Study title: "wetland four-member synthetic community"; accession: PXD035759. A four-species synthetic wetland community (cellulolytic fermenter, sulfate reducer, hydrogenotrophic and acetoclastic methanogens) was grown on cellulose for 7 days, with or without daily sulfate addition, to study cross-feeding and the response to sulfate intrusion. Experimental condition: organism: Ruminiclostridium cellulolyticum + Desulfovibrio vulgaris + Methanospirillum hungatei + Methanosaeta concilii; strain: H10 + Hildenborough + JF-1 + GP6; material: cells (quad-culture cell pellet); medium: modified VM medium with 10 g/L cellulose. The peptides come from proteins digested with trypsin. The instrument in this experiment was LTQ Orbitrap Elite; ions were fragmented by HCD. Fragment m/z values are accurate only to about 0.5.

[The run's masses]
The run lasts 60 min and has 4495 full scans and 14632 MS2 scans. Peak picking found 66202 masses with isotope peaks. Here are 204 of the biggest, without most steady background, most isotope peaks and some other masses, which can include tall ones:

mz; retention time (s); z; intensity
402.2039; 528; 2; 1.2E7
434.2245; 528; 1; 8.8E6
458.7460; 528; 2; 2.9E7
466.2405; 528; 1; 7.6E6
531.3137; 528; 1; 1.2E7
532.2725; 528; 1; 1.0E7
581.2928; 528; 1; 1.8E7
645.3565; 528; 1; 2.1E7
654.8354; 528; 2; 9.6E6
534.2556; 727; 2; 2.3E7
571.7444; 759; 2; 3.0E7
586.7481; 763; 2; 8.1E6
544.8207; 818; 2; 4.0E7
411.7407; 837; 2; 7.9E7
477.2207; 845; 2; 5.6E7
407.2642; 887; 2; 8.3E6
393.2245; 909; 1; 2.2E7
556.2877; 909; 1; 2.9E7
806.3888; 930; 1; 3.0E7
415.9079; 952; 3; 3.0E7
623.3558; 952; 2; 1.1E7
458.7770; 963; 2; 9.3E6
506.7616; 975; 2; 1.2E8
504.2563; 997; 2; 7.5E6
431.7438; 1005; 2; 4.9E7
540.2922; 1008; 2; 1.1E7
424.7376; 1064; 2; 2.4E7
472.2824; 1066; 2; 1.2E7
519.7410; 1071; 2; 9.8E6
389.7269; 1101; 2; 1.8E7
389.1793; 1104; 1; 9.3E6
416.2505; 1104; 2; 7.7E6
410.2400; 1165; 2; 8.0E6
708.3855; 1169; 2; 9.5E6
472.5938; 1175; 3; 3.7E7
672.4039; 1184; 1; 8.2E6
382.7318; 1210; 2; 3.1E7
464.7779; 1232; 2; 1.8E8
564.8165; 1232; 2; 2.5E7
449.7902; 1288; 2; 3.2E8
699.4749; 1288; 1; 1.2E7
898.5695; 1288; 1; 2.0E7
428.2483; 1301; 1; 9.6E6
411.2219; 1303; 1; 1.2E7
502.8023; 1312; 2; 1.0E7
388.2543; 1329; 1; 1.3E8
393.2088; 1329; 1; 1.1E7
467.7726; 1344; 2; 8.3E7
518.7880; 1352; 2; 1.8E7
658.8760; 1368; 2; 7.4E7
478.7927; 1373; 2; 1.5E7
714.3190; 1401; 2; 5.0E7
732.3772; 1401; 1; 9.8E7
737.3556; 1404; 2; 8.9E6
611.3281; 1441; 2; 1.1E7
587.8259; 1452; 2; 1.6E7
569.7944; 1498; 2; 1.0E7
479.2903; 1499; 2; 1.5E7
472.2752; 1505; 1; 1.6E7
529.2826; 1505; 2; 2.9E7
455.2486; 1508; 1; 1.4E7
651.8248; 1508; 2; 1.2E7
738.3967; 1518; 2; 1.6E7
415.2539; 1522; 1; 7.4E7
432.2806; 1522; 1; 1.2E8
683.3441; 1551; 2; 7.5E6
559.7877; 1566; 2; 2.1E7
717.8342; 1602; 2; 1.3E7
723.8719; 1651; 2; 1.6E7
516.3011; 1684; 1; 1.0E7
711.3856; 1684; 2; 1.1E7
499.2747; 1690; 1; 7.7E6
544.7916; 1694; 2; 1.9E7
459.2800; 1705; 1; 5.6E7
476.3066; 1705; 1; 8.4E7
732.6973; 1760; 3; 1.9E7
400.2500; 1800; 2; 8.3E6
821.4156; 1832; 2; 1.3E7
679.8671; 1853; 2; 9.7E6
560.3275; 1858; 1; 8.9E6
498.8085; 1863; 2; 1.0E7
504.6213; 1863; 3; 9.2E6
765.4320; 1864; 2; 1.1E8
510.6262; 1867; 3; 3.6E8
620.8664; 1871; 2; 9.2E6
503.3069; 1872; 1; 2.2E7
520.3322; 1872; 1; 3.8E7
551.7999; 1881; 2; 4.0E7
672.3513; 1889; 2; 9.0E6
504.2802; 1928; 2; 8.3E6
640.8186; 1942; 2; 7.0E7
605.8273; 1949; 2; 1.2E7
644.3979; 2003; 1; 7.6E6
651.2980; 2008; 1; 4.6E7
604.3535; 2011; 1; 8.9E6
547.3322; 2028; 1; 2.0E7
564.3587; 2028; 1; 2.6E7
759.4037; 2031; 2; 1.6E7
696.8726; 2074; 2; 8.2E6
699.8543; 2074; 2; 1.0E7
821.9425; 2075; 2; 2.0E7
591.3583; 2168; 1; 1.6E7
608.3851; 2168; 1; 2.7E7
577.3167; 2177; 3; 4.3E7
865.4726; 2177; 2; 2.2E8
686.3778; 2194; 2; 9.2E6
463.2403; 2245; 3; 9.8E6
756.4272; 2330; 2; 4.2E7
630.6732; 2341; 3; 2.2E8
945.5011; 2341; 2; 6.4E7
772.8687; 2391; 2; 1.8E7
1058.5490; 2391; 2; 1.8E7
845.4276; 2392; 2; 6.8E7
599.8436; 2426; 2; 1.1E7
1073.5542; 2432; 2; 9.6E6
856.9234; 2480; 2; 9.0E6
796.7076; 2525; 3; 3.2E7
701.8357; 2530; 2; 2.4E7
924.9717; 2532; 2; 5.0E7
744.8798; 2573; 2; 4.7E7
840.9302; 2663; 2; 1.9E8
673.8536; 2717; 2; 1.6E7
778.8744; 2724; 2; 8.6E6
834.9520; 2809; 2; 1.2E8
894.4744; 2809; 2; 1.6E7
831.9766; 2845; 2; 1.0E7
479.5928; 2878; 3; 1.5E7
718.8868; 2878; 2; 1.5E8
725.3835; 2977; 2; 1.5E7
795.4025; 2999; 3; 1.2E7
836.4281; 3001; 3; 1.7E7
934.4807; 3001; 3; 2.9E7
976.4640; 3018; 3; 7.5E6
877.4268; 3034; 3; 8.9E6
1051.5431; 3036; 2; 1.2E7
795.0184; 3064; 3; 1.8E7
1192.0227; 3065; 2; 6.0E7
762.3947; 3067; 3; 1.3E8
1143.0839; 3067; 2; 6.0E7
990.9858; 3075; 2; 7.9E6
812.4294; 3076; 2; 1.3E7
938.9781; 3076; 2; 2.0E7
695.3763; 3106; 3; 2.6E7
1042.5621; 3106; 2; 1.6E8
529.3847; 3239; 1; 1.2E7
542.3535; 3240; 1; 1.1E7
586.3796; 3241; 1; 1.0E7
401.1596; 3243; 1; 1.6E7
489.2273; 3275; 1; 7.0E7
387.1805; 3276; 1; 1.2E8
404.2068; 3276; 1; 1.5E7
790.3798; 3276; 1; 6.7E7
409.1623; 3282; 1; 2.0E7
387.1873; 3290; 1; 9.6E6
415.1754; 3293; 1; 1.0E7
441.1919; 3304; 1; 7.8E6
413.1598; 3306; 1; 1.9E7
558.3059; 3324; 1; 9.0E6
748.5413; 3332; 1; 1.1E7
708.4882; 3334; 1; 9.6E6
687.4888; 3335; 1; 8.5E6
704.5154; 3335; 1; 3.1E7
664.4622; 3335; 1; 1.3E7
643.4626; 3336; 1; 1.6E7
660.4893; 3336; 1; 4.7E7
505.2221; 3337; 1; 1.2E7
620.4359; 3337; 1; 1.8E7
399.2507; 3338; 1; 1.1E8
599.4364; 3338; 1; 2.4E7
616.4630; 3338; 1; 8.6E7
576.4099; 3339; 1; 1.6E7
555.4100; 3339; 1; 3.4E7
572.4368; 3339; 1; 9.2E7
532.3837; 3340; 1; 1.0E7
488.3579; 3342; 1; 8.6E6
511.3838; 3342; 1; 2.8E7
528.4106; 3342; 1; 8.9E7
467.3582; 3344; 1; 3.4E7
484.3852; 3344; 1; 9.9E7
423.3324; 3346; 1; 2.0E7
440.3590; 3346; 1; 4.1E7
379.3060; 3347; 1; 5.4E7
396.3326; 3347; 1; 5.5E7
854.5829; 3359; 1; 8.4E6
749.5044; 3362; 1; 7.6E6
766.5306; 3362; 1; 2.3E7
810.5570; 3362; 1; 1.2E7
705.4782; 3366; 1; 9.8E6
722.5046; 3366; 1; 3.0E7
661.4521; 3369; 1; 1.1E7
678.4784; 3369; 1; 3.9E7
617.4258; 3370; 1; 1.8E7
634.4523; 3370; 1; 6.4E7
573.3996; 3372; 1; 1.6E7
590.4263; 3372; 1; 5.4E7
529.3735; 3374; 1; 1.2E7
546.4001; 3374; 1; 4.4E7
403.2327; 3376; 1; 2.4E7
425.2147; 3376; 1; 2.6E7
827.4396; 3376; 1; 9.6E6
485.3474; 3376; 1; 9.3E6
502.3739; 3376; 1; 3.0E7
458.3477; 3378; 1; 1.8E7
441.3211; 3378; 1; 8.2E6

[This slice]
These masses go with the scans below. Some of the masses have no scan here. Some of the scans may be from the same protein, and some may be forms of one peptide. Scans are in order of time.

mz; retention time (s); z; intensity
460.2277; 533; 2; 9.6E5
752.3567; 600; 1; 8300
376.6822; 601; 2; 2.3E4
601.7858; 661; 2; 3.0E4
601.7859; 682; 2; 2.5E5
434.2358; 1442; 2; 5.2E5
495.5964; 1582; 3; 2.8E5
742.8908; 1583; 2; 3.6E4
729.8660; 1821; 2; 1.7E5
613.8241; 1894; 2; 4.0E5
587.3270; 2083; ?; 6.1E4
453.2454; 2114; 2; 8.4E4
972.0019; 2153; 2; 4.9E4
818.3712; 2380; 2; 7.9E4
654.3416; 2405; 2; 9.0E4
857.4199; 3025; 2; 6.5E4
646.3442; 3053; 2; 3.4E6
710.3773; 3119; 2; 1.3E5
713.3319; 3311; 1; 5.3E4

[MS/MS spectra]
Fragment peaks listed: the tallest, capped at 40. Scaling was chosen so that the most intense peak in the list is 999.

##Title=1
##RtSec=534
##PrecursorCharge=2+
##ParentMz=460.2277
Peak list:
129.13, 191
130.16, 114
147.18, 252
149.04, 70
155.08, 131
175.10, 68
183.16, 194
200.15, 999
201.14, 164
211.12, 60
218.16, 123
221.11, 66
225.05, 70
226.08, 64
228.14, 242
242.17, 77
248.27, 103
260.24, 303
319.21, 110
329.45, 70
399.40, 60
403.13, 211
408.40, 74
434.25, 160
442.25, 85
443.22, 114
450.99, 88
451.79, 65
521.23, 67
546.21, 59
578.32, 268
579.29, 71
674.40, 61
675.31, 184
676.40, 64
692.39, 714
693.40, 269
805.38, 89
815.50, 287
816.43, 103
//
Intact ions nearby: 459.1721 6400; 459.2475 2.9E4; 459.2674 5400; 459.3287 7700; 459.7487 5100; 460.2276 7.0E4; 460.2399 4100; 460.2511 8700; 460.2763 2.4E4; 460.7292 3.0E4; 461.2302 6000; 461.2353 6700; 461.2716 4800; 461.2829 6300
Ions assigned:
y1	147.18
y2	248.27
y3	319.21
y4	434.25
y5	521.23
y6	578.32
y7	692.39
y8	805.38
b2	228.14
b4	399.40
y1-H2O	129.13
y7-H2O	674.40
y7-NH3	675.31
b2-NH3	211.12
a2	200.15
y6 13C	579.29
y7-NH3 13C	676.40
y7 13C	693.40
Candidates, best first: {"NLNGSDATK": 0.99}

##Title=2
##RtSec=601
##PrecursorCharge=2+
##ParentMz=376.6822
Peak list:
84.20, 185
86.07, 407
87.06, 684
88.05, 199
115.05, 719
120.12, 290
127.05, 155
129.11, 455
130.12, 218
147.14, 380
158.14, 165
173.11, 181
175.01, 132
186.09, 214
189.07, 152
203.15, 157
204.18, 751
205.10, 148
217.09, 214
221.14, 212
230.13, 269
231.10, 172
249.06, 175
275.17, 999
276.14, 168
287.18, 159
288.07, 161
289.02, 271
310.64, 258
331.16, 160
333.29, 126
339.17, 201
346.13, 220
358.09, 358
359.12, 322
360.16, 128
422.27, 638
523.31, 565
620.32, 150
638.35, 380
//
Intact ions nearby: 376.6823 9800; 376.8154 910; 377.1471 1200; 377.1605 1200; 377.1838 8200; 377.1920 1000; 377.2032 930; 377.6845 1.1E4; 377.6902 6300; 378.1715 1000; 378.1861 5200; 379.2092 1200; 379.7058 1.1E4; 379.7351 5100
Ions assigned:
y1	147.14
y2	204.18
y3	275.17
y4	422.27
y5	523.31
y6	638.35
b2	115.05
b3	230.13
b4	331.16
y1-H2O	129.11
y2-H2O	186.09
y6-H2O	620.32
a2	87.06
Imm-F	120.12
Candidates, best first: {"GGDTFAGK": 0.99}

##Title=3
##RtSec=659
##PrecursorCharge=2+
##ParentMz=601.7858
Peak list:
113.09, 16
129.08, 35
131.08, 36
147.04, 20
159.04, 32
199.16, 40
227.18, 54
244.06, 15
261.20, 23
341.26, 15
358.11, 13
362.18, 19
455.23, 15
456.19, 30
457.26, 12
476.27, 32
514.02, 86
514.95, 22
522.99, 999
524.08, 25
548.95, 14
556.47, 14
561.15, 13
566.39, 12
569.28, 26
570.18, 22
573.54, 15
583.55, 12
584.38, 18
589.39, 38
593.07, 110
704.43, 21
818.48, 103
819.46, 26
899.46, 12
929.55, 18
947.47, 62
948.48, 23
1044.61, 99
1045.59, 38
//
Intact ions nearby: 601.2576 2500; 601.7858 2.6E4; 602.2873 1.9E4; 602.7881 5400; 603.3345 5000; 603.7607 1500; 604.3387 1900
Ions assigned:
y2	261.20
y4	476.27
y5	589.39
y6	704.43
y7	818.48
y8	947.47
y9	1044.61
y9++	522.99
b2	159.04
y1-H2O	129.08
y9-H2O++	514.02
a2	131.08
p-H2O++	593.07
y7 13C	819.46
y8 13C	948.48
y9 13C	1045.59
Candidates, best first: {"GTPENN(+0.98)INTNK": 0.80, "GTPEN(+0.98)NINTNK": 0.15}

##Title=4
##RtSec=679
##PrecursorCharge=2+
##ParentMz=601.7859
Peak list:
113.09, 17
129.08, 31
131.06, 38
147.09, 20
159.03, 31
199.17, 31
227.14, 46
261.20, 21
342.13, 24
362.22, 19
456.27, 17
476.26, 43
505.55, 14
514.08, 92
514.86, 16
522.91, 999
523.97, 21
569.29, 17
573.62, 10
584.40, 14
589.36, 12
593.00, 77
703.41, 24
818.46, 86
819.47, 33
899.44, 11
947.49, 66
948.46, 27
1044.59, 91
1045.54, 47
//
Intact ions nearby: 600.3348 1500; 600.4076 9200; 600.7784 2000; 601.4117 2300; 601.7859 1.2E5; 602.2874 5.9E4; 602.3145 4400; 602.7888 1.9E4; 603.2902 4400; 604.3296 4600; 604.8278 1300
Ions assigned:
y1	147.09
y2	261.20
y3	362.22
y4	476.26
y6	703.41
y7	818.46
y8	947.49
y9	1044.59
y9++	522.91
b2	159.03
y1-H2O	129.08
y9-H2O++	514.08
a2	131.06
p-H2O++	593.00
y7 13C	819.47
y8 13C	948.46
y9 13C	1045.54
Candidates, best first: {"GTPEN(+0.98)NINTNK": 0.85, "GTPENN(+0.98)INTNK": 0.10}

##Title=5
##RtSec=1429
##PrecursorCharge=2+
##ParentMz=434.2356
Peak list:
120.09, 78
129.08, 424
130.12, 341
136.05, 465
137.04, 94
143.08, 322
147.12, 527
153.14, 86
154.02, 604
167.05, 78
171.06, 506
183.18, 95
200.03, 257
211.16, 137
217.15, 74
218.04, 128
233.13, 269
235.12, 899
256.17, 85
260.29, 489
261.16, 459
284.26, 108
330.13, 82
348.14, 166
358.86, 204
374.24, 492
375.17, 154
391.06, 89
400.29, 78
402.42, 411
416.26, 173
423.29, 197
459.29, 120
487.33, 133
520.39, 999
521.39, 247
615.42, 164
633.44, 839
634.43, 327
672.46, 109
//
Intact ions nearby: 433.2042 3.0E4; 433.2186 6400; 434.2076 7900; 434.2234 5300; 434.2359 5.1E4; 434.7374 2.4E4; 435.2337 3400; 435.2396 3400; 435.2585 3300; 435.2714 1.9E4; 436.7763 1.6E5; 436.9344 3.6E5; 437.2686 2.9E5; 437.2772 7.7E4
Ions assigned:
y1	147.12
y2	260.29
y3	423.29
y4	520.39
y5	633.44
b2	235.12
b3	348.14
y1-H2O	129.08
y5-H2O	615.42
b2-H2O	217.15
b3-H2O	330.13
Imm-Y	136.05
y4 13C	521.39
y5 13C	634.43
Candidates, best first: {"SM(+15.99)LPYLK": 0.99}

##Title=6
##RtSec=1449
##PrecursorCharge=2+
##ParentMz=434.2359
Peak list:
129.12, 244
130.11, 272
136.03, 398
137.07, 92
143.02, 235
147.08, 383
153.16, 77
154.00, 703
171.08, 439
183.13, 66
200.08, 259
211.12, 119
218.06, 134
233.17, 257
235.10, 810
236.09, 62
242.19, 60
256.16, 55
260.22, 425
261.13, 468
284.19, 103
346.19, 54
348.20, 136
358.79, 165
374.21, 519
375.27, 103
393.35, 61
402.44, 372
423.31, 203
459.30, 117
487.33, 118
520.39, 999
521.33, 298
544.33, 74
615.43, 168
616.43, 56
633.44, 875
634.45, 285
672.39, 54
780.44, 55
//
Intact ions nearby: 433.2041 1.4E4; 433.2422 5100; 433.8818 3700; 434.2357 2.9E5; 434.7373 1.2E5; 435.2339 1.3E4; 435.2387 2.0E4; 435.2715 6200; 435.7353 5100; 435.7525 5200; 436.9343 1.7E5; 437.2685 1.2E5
Same precursor as scan 5 and at about the same time. Shared peaks include that scan's b2, b3, y1, y2, y3, y4 and y5.
Ions assigned:
y1	147.08
y2	260.22
y3	423.31
y4	520.39
y4++	261.13
y5	633.44
y6	780.44
b2	235.10
b3	348.20
y1-H2O	129.12
y1-NH3	130.11
y2-H2O	242.19
y5-H2O	615.43
b2-NH3	218.06
Imm-Y	136.03
y4 13C	521.33
y5 13C	634.45
Candidates, best first: {"SM(+15.99)LPYLK": 0.99}

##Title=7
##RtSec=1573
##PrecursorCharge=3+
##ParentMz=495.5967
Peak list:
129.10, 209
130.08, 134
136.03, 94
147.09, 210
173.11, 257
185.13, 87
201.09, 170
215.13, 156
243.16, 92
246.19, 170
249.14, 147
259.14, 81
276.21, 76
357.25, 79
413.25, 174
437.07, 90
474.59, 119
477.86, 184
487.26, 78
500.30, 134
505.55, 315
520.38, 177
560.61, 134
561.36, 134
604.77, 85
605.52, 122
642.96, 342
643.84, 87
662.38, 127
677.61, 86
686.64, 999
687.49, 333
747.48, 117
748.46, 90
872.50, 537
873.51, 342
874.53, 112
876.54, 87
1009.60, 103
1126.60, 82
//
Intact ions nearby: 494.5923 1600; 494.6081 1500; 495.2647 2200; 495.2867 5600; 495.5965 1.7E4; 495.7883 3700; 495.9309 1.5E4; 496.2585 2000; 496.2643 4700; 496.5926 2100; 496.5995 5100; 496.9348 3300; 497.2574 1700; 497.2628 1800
Ions assigned:
y1	147.09
y2	246.19
y5	561.36
y6	662.38
y8	872.50
y8++	437.07
y9	1009.60
y9++	505.55
y11++	642.96
y12++	686.64
b2	201.09
y1-H2O	129.10
y3-H2O	357.25
y4-NH3	487.26
a2	173.11
y8 13C	873.51
Candidates, best first: {"LSFQHPITGEEVK": 0.99}

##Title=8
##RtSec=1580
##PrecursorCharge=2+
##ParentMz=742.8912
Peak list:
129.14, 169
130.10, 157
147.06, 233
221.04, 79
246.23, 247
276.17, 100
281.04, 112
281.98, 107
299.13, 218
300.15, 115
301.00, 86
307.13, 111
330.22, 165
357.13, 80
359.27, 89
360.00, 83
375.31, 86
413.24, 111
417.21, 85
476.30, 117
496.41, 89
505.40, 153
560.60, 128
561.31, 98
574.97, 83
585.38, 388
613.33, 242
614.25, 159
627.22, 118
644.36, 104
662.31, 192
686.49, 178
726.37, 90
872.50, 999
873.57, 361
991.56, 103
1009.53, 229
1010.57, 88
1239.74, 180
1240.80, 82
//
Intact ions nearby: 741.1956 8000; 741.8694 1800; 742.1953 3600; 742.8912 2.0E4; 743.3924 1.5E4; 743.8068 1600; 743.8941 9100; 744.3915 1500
The same neutral mass as scan 7, at another charge and at about the same time. The peaks in common include that scan's y1, y2, y5, y6, y8, y9, y9++ and y12++.
Ions assigned:
y1	147.06
y2	246.23
y3	375.31
y5	561.31
y6	662.31
y8	872.50
y9	1009.53
y9++	505.40
y12++	686.49
b4	476.30
b5	613.33
b11	1239.74
y1-H2O	129.14
y6-H2O	644.36
y9-H2O	991.56
y9-H2O++	496.41
b3-H2O	330.22
a5	585.38
y8 13C	873.57
y9 13C	1010.57
b11 13C	1240.80
Candidates, best first: {"LSFQHPITGEEVK": 0.99}

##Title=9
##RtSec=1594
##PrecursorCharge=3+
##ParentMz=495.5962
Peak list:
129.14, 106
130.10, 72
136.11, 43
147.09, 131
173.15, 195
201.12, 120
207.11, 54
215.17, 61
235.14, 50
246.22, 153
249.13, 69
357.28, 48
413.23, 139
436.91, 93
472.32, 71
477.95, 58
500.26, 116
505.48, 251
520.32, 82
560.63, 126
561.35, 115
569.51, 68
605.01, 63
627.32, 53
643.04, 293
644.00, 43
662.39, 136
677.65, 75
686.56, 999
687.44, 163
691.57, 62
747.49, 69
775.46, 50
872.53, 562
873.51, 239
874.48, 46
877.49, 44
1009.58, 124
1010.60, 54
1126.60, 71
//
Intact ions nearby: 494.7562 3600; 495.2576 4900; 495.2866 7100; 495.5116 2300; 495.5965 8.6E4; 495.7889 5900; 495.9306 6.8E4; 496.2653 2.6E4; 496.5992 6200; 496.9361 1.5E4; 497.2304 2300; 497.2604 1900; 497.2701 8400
Same neutral mass as scan 8, at another charge and at about the same time. The peaks in common include scan 8's y1, y2, y5, y6, y8, y9, y9++ and y12++.
Ions assigned:
y1	147.09
y2	246.22
y5	561.35
y6	662.39
y7	775.46
y8	872.53
y8++	436.91
y9	1009.58
y9++	505.48
y10++	569.51
y11++	643.04
y12++	686.56
b2	201.12
y1-H2O	129.14
y3-H2O	357.28
a2	173.15
y8 13C	873.51
y9 13C	1010.60
Candidates, best first: {"LSFQHPITGEEVK": 0.99}

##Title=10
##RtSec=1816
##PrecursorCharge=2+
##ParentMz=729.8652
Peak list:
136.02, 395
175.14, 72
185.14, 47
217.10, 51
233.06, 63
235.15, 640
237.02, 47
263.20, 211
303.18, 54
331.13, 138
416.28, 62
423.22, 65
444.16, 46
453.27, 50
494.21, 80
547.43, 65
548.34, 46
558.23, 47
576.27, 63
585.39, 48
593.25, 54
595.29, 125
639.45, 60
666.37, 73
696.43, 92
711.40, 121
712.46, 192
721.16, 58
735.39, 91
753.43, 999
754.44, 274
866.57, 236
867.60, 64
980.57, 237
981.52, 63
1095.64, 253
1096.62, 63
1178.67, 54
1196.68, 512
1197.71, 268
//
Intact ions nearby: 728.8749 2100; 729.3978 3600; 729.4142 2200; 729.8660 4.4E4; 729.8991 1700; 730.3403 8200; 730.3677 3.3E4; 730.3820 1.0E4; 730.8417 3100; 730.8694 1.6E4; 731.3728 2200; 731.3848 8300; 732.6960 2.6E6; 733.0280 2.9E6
Ions assigned:
y1	175.14
y3	423.22
y4	494.21
y5	595.29
y6	696.43
y7	753.43
y8	866.57
y9	980.57
y10	1095.64
y11	1196.68
b2	263.20
b5	593.25
y11-H2O	1178.67
y12-H2O++	639.45
b5-NH3	576.27
a2	235.15
y7-H2O or a7	735.39
p-H2O++	721.16
y7 13C	754.44
y8 13C	867.60
y9 13C	981.52
y10 13C	1096.62
y11 13C	1197.71
Candidates, best first: {"YVTDNIGTTATFR": 0.99}

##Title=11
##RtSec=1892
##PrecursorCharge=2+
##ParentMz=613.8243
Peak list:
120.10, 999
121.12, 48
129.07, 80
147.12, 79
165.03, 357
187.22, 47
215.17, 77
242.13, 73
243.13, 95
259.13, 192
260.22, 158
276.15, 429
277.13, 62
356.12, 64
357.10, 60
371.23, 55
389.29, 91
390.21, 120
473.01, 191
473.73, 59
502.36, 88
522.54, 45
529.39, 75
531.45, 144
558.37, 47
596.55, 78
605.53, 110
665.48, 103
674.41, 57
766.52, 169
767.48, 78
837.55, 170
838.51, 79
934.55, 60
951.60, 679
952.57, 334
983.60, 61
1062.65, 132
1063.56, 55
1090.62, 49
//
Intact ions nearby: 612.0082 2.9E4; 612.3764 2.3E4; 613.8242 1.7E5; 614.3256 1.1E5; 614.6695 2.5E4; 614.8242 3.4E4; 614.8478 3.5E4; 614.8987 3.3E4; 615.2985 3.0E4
Ions assigned:
y1	147.12
y2	260.22
y3	389.29
y4	502.36
y5	665.48
y6	766.52
y7	837.55
y8	951.60
b2	276.15
b3	390.21
y1-H2O	129.07
y2-H2O	242.13
y2-NH3	243.13
y3-H2O	371.23
y8-NH3	934.55
y9-H2O++	531.45
b2-NH3	259.13
b9-H2O or y9-NH3	1062.65
y6 13C	767.48
y8 13C	952.57
Candidates, best first: {"FQNATYLELK": 0.99}

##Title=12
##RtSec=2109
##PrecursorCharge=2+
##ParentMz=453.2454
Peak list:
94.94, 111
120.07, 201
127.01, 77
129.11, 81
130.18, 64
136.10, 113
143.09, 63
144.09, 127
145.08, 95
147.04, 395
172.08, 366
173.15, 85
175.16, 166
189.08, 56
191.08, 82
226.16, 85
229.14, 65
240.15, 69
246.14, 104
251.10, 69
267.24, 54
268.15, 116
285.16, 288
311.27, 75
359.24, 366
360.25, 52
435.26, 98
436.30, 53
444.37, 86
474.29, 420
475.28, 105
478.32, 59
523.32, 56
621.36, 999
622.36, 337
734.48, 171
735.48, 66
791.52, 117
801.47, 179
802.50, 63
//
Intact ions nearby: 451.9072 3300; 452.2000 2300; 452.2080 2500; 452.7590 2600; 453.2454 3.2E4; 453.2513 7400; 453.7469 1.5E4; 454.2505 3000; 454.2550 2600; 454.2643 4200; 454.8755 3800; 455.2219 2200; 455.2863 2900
Ions assigned:
y1	175.16
y2	246.14
y3	359.24
y4	474.29
y5	621.36
y5++	311.27
y6	734.48
y7	791.52
b2	172.08
b3	285.16
y2-NH3	229.14
b3-H2O	267.24
b3-NH3	268.15
a2	144.09
p-H2O++	444.37
Imm-F	120.07
y3 13C	360.25
y4 13C	475.28
y5 13C	622.36
y6 13C	735.48
Candidates, best first: {"NGLFDIAR": 0.99}

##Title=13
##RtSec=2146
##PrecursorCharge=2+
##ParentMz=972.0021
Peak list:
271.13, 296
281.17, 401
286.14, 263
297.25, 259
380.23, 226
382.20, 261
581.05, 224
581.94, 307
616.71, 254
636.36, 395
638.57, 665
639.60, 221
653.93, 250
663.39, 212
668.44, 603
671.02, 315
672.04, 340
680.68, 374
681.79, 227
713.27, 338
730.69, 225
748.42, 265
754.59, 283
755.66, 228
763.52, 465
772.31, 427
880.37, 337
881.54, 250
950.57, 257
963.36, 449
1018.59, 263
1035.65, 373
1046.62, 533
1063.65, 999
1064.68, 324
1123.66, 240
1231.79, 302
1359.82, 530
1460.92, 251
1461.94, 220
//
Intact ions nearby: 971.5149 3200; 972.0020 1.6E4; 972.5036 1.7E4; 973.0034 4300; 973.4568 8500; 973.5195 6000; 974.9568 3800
Ions assigned:
y2	281.17
y9	880.37
b3	271.13
b7	668.44
b10	950.57
b11	1063.65
b12++	581.05
b13	1231.79
b15	1359.82
b15++	680.68
b16	1460.92
b8-NH3	748.42
b11-NH3	1046.62
y3 or b5-NH3	382.20
p-H2O++	963.36
b11 13C	1064.68
b16 13C	1461.94
Candidates, best first: {"QAAAGLRPANLPAGATTTFD": 0.99}

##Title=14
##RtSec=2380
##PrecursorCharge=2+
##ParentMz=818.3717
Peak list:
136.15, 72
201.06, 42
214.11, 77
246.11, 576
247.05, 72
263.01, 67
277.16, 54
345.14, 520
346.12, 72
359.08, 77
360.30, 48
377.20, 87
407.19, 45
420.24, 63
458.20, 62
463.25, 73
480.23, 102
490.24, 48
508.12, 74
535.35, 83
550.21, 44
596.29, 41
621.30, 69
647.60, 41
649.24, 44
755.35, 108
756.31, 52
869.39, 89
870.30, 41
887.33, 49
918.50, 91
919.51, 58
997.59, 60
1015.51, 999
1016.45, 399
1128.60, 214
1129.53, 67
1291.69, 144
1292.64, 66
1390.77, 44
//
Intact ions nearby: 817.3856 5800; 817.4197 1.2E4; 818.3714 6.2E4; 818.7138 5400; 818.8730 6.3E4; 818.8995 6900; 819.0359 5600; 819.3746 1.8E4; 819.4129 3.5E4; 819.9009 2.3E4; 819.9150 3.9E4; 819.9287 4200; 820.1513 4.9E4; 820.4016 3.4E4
Ions assigned:
y4	420.24
y5	535.35
y7	755.35
y8	918.50
y9	1015.51
y10	1128.60
y11	1291.69
y12	1390.77
b2	246.11
b3	345.14
b5	621.30
y9-H2O	997.59
b4-H2O	490.24
a4	480.23
Imm-Y	136.15
y7 13C	756.31
y8 13C	919.51
y9 13C	1016.45
y10 13C	1129.53
y11 13C	1292.64
Candidates, best first: {"MNVYLPYGYDASDK": 0.99}

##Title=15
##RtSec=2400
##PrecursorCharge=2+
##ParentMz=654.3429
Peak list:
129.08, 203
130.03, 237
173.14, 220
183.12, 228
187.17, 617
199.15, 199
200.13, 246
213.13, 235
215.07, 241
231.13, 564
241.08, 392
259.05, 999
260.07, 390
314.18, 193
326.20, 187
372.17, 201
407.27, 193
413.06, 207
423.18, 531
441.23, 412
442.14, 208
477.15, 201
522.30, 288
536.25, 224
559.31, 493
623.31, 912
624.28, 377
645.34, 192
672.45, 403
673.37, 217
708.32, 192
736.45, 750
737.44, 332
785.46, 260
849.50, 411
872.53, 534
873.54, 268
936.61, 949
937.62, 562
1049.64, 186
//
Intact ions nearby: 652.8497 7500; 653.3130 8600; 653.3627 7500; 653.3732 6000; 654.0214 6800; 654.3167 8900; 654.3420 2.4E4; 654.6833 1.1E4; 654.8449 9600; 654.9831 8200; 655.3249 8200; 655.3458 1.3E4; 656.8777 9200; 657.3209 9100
Ions assigned:
y3	407.27
y4	522.30
y5	623.31
y6	736.45
y7	849.50
y8	936.61
y9	1049.64
b2	259.05
b3	372.17
y1-H2O	129.08
y1-NH3	130.03
b2-H2O	241.08
b4-H2O	441.23
a2	231.13
p-H2O++	645.34
y5 13C	624.28
y6 13C	737.44
y8 13C	937.62
Candidates, best first: {"EEISLITDM(+15.99)LK": 0.99}

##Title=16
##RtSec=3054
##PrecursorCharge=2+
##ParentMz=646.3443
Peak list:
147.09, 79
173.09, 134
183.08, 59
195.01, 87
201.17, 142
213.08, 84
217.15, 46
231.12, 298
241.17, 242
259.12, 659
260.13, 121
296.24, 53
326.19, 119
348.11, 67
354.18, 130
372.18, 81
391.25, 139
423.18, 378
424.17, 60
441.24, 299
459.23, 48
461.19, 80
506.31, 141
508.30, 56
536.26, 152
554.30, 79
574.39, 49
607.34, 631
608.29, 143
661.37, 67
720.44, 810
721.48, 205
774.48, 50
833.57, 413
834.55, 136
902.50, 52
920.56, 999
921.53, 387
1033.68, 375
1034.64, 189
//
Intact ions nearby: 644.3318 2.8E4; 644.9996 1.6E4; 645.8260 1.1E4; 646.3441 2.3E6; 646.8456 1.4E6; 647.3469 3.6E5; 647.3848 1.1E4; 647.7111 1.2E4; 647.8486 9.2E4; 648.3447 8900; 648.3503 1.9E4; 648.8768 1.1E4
Relative to scan 15, the neutral mass is about 16.00 Da lighter. Recurring here: scan 15's b2 and b3. Moved by the same mass: that scan's y3 to 391.25, y4 to 506.31, y5 to 607.34, y6 to 720.44, y7 to 833.57.
Ions assigned:
y1	147.09
y3	391.25
y4	506.31
y5	607.34
y6	720.44
y7	833.57
y8	920.56
y9	1033.68
b2	259.12
b3	372.18
b4	459.23
y8-H2O	902.50
y9-H2O++	508.30
b2-H2O	241.17
b3-H2O	354.18
b4-H2O	441.24
b5-H2O	554.30
a2	231.12
y5 13C	608.29
y6 13C	721.48
y7 13C	834.55
y8 13C	921.53
y9 13C	1034.64
Candidates, best first: {"EEISLITDMLK": 0.99}

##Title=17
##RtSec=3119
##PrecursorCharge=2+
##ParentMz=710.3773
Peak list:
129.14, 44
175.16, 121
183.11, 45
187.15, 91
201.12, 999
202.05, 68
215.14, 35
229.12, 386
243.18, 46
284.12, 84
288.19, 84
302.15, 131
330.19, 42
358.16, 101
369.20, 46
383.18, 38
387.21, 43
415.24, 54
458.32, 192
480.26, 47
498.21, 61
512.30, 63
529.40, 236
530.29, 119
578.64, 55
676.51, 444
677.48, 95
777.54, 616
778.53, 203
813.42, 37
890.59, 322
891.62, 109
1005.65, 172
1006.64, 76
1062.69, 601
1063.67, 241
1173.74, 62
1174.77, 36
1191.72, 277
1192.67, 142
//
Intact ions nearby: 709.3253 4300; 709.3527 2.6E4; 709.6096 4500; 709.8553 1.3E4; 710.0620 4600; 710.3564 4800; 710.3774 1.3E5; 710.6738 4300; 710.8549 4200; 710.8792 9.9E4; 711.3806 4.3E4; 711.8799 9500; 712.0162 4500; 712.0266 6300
Ions assigned:
y1	175.16
y2	288.19
y4	458.32
y5	529.40
y6	676.51
y7	777.54
y8	890.59
y9	1005.65
y10	1062.69
y11	1191.72
b2	229.12
b3	358.16
b4	415.24
b5	530.29
y11-H2O	1173.74
b5-H2O	512.30
a2	201.12
a3	330.19
a4	387.21
y6 13C	677.48
y7 13C	778.53
y8 13C	891.62
y9 13C	1006.64
y10 13C	1063.67
y11 13C	1192.67
Candidates, best first: {"DLEGDLTFAGLLR": 0.99}

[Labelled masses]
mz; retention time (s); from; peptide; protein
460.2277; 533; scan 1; NLNGSDATK; Porin (Q72DY0)
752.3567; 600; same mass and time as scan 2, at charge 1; GGDTFAGK; Porin (Q72DY0)
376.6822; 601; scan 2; GGDTFAGK; Porin (Q72DY0)
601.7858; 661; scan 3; GTPENN(+0.98)INTNK (site uncertain); Transcriptional regulator, XRE family (B8I7M0)
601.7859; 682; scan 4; GTPEN(+0.98)NINTNK (site uncertain); Transcriptional regulator, XRE family (B8I7M0)
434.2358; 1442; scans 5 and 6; SM(+15.99)LPYLK; Transcriptional regulator, XRE family (B8I7M0)
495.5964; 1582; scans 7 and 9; LSFQHPITGEEVK; Pseudouridine synthase (B8I767)
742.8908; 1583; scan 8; LSFQHPITGEEVK; Pseudouridine synthase (B8I767)
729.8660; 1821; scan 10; YVTDNIGTTATFR; Carbohydrate-binding family 9 (B8I288)
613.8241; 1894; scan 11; FQNATYLELK; Pseudouridine synthase (B8I767)
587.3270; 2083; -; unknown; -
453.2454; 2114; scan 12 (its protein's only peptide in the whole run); NGLFDIAR; Extracellular solute-binding protein family 5 (B8I3V5) (rests on one peptide)
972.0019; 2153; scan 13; QAAAGLRPANLPAGATTTFD; Porin (Q72DY0)
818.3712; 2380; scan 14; MNVYLPYGYDASDK; Carbohydrate-binding family 9 (B8I288)
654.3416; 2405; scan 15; EEISLITDM(+15.99)LK; Transcriptional regulator, XRE family (B8I7M0)
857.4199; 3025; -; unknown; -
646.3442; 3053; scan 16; EEISLITDMLK; Transcriptional regulator, XRE family (B8I7M0)
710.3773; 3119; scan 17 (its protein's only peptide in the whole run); DLEGDLTFAGLLR; miaB (rests on one peptide)
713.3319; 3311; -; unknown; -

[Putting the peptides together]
- Scans 1, 2 and 13: 3 peptides of Porin (DVU_0799, Q72DY0, Nitratidesulfovibrio vulgaris). These scans cover residues 53-60, 210-218 and 226-245 of its 466 residues.
- Scans 3, 4, 5, 6, 15 and 16: 3 peptides of Transcriptional regulator, XRE family (Ccel_2793, B8I7M0). These scans cover residues 67-77 and 88-105 of its 108 residues.
- Scans 7, 8, 9 and 11: 2 peptides of Pseudouridine synthase (Ccel_0610, B8I767). These scans cover residues 218-227 and 272-284 of its 304 residues.
- Scans 10 and 14: 2 peptides of Carbohydrate-binding family 9 (Ccel_3463, B8I288). These scans cover residues 174-186 and 445-458 of its 691 residues.